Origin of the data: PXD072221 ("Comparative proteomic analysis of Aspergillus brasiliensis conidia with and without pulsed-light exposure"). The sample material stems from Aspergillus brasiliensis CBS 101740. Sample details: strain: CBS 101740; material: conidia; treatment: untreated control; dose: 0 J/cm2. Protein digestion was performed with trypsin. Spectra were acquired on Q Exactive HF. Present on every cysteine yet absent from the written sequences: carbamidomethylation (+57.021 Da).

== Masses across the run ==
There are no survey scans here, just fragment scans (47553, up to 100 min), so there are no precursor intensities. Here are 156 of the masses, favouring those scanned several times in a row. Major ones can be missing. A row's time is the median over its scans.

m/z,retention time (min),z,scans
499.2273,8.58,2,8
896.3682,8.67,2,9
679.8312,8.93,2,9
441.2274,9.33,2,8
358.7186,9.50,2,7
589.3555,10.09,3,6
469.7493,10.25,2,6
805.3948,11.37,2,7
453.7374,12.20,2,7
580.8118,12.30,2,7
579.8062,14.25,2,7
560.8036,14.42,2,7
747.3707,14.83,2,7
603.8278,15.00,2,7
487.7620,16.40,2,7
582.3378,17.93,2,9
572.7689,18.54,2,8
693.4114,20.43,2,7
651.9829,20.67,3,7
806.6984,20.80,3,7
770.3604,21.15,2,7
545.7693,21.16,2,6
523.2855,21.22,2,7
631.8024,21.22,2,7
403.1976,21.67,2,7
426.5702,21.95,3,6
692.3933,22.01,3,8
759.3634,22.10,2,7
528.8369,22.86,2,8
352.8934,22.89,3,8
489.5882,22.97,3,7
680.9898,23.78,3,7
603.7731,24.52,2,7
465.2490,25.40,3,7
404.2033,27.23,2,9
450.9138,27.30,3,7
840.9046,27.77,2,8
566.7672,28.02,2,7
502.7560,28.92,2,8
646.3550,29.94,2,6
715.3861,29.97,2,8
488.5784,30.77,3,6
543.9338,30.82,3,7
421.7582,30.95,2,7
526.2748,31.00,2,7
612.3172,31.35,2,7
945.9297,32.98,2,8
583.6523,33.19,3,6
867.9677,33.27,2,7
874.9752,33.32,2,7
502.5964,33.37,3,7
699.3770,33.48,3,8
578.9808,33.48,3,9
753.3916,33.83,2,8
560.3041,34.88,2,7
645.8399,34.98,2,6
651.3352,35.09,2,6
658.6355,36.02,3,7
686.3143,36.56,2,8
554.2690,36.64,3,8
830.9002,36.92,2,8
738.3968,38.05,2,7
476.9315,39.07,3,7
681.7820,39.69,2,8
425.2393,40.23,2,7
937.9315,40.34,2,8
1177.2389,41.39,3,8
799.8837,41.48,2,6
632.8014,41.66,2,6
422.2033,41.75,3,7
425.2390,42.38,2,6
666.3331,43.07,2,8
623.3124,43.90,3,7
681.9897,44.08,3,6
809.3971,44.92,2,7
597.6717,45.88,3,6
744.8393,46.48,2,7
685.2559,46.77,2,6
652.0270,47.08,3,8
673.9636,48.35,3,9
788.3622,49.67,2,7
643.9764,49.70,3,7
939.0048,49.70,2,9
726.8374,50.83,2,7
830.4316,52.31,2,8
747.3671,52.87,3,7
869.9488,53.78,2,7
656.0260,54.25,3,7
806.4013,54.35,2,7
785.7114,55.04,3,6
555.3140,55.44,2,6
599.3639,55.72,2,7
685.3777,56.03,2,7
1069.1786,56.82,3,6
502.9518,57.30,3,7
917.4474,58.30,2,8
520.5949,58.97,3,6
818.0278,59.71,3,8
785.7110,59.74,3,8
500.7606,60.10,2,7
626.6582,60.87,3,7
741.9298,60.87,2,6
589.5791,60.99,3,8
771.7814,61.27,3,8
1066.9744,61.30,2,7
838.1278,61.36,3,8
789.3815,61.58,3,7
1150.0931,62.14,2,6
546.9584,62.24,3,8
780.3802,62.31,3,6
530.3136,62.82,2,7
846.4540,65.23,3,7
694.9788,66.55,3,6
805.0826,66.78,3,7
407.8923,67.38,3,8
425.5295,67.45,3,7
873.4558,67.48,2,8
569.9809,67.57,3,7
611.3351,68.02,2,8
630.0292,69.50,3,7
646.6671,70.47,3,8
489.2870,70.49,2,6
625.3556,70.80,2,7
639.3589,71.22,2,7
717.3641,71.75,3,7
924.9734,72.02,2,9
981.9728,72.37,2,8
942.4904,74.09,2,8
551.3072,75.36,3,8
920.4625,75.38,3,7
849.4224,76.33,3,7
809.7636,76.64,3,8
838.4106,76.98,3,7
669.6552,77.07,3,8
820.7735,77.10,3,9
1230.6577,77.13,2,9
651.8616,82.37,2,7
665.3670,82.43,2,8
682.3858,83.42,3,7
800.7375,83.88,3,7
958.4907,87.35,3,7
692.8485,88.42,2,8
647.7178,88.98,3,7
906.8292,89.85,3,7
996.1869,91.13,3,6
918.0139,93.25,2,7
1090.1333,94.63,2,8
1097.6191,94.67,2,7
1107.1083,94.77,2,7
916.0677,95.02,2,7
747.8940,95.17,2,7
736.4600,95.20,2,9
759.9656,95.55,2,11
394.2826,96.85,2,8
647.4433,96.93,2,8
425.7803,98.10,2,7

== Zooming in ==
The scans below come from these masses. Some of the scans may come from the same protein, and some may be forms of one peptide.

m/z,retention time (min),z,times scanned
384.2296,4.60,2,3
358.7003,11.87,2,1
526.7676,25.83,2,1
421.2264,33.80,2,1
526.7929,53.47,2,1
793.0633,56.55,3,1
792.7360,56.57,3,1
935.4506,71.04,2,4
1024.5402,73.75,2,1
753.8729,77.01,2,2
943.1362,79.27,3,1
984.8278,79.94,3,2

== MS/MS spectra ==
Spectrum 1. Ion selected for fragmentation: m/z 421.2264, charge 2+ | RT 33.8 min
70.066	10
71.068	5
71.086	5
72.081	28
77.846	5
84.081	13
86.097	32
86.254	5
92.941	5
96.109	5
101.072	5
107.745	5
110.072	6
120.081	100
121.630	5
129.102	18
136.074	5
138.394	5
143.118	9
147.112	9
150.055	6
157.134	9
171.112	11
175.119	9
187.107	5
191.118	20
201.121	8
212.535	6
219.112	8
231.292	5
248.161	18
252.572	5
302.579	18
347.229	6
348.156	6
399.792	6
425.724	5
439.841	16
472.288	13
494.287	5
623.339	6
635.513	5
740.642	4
Top candidate: FAEFVTK - firm
What each peak is: y1 147.112; y2 248.161; y3 347.229; y5 623.339; b2 219.112; b3 348.156; y1-H2O 129.102; a2 191.118; int. VT 201.121; immonium V 72.081; immonium K-NH3 84.081; immonium F 120.081

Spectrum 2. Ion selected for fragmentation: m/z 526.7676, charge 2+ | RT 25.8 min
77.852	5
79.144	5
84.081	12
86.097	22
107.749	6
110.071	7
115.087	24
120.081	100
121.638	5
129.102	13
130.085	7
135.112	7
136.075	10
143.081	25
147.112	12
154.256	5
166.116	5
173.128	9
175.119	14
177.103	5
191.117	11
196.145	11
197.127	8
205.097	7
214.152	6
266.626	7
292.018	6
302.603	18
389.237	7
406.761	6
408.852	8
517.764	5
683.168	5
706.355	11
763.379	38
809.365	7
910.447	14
Top candidate: AAFGSTEIEK - firm
What each peak is: y1 147.112; y3 389.237; y6 706.355; y7 763.379; y8 910.447; b2 143.081; y1-H2O 129.102; y1-NH3 130.085; a2 115.087; prec-H2O++ 517.764; int. FG-CO 177.103; int. FG 205.097; immonium K-NH3 84.081; immonium L/I 86.097; immonium F 120.081

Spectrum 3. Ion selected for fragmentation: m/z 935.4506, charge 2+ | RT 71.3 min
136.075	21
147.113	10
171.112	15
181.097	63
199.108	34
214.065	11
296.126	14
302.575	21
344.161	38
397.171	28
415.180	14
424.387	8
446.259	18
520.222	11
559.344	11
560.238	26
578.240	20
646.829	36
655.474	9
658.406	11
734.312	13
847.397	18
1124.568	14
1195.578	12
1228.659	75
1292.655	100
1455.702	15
Top candidate: TDPTYPAGFM[Oxidation]DVIGIEK - good
What each peak is: y1 147.113; y4 446.259; y5 559.344; y6 658.406; y10 1124.568; y12 1292.655; y12++ 646.829; y13 1455.702; b4 415.180; b5 578.240; y12-CH4SO 1228.659; b3-H2O 296.126; b4-H2O 397.171; b5-H2O 560.238; int. IG 171.112; int. PT-H2O 181.097; int. PT 199.108; int. PAGFM[Oxidation] 520.222; immonium Y 136.075

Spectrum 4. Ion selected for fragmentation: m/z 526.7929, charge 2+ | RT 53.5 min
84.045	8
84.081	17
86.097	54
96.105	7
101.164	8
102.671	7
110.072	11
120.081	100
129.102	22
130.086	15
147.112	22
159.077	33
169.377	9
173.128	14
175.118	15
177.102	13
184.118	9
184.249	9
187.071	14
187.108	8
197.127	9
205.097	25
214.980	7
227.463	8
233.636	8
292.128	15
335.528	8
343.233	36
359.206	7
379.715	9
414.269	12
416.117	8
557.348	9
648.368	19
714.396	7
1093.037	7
Top candidate: FGSLSFAPVK - firm
What each peak is: y1 147.112; y3 343.233; y4 414.269; y6 648.368; b2 205.097; b3 292.128; y1-H2O 129.102; y1-NH3 130.086; a2 177.102; int. PV 197.127; immonium K-NH3 84.081; immonium L/I 86.097; immonium F 120.081

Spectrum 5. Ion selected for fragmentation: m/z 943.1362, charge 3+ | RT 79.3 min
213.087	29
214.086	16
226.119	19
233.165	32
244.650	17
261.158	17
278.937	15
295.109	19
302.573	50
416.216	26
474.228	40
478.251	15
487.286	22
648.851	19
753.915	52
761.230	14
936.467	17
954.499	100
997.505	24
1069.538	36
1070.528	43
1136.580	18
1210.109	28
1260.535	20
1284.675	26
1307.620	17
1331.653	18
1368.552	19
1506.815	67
Top candidate: LFM[Oxidation]FDYDGTLTPIVKDPQAAIPSDR as its M+1 isotope - good
What each peak is: y4 474.228; y9 954.499; y10 1069.538; y12++ 648.851; y14 1506.815; y14++ 753.915; y21++ 1136.580; y22++ 1210.109; b2 261.158; a2 233.165; int. DP 213.087; int. PQ 226.119; int. FM[Oxidation] 295.109

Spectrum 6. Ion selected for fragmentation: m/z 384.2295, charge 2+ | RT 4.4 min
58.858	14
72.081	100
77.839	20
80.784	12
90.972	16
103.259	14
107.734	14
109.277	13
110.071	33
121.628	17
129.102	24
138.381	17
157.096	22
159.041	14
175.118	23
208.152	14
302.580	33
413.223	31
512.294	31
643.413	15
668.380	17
Top candidate: VGVVTHR - firm
What each peak is: y1 175.118; y3 413.223; y4 512.294; y6 668.380; b2 157.096; a2 129.102; immonium V 72.081; immonium H 110.071

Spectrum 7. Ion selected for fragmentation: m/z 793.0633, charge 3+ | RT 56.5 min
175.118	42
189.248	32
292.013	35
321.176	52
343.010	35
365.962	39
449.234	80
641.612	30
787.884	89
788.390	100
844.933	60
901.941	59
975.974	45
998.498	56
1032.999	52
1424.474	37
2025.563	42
Top candidate: ALQNFDLPQ[Deamidated]DHVYSVTVGASSK - fair
What each peak is: y3 321.176; y5 449.234; y10 998.498; y15++ 788.390; y16++ 844.933; y18++ 975.974; y19++ 1032.999

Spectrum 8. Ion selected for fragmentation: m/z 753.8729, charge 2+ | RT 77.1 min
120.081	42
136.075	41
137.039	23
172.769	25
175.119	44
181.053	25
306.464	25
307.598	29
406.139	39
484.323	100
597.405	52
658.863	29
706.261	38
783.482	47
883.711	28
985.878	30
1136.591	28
Top candidate: EFM[Oxidation]DNAWLPIVR - good
What each peak is: y1 175.119; y4 484.323; y5 597.405; y6 783.482; b3-H2O 406.139; b6-H2O 706.261; immonium F 120.081

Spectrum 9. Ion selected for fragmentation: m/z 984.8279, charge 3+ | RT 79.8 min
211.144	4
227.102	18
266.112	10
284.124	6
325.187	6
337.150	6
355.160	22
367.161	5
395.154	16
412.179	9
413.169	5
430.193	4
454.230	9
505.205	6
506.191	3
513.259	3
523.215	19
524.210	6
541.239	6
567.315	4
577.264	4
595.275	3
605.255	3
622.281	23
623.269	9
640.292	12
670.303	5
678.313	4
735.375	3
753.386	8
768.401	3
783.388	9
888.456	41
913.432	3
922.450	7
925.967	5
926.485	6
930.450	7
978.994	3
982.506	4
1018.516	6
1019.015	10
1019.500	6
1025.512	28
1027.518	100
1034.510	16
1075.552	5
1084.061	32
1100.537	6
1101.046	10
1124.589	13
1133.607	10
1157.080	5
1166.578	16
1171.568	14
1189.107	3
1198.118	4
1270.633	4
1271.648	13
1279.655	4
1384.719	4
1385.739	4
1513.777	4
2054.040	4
Top candidate: unknown

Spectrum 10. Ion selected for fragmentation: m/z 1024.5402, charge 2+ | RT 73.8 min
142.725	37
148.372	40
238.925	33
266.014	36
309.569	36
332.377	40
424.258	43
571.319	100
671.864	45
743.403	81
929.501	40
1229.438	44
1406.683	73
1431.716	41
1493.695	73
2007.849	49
Top candidate: LLTNLSSFDQSVATPALDR - good
What each peak is: y5 571.319; y7 743.403; y9 929.501; y13 1406.683; y14 1493.695; b4-H2O 424.258

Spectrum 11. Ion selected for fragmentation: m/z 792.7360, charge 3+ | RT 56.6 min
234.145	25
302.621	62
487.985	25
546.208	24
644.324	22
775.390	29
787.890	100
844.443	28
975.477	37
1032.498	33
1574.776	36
Top candidate: ALQNFDLPQDHVYSVTVGASSK - tentative
What each peak is: y2 234.145; y15 1574.776; y15++ 787.890; y16++ 844.443; y18++ 975.477; y19++ 1032.498

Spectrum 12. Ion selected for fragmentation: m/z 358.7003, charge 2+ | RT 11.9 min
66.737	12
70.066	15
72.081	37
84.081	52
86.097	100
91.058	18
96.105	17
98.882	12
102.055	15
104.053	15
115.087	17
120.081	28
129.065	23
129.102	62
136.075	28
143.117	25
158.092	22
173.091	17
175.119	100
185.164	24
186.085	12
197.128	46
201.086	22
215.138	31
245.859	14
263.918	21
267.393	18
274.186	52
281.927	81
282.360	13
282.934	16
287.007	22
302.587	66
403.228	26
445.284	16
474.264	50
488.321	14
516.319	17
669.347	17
Top candidate: unassigned

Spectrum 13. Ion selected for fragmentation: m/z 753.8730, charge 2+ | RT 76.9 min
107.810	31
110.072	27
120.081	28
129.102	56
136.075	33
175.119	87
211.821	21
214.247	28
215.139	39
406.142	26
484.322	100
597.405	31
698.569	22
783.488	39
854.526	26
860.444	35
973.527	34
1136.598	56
Same precursor as scan 8 and at about the same time. Recurring here: that scan's y1, y4, y5 and y6.
Top candidate: EFM[Oxidation]DNAWLPIVR - good
What each peak is: y1 175.119; y4 484.322; y5 597.405; y6 783.488; y7 854.526; b3-H2O 406.142; immonium F 120.081

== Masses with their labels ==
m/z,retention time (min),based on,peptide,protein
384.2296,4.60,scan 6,VGVVTHR,40S ribosomal protein S4 (A0A1L9V2R0)
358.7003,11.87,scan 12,unknown,-
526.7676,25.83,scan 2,AAFGSTEIEK,Uncharacterized protein (A0A1L9V3G8)
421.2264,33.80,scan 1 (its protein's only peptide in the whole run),FAEFVTK,Ornithine aminotransferase (A0A1L9UHF1) (rests on one peptide)
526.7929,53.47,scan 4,FGSLSFAPVK,Uncharacterized protein (A0A1L9V3G8)
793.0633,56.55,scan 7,ALQNFDLPQ[Deamidated]DHVYSVTVGASSK (uncertain),"Uncharacterized protein (A0A1L9V3G8), if the peptide is right"
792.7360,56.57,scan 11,ALQNFDLPQDHVYSVTVGASSK (uncertain),"Uncharacterized protein (A0A1L9V3G8), if the peptide is right"
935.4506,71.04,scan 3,TDPTYPAGFM[Oxidation]DVIGIEK,40S ribosomal protein S4 (A0A1L9V2R0)
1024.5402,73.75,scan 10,LLTNLSSFDQSVATPALDR,Uncharacterized protein (A0A1L9V3G8)
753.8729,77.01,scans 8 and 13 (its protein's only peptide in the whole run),EFM[Oxidation]DNAWLPIVR,SnoaL-like domain-containing protein (A0A1L9U6G6) (rests on one peptide)
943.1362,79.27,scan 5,LFM[Oxidation]FDYDGTLTPIVKDPQAAIPSDR as its M+1 isotope,Uncharacterized protein (A0A1L9V3G8)
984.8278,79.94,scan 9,unknown,-

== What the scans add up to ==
- Scans 2, 4, 5 and 10: 4 peptides of Uncharacterized protein (ASPBRDRAFT_113156, A0A1L9V3G8). These scans cover residues 413-422, 505-514, 630-648 and 662-686 of its 918 residues. Scans 7 and 11 may belong here too.
- Scans 3 and 6: 2 peptides of 40S ribosomal protein S4 (ASPBRDRAFT_51000, A0A1L9V2R0). These scans cover residues 78-94 and 192-198 of its 258 residues.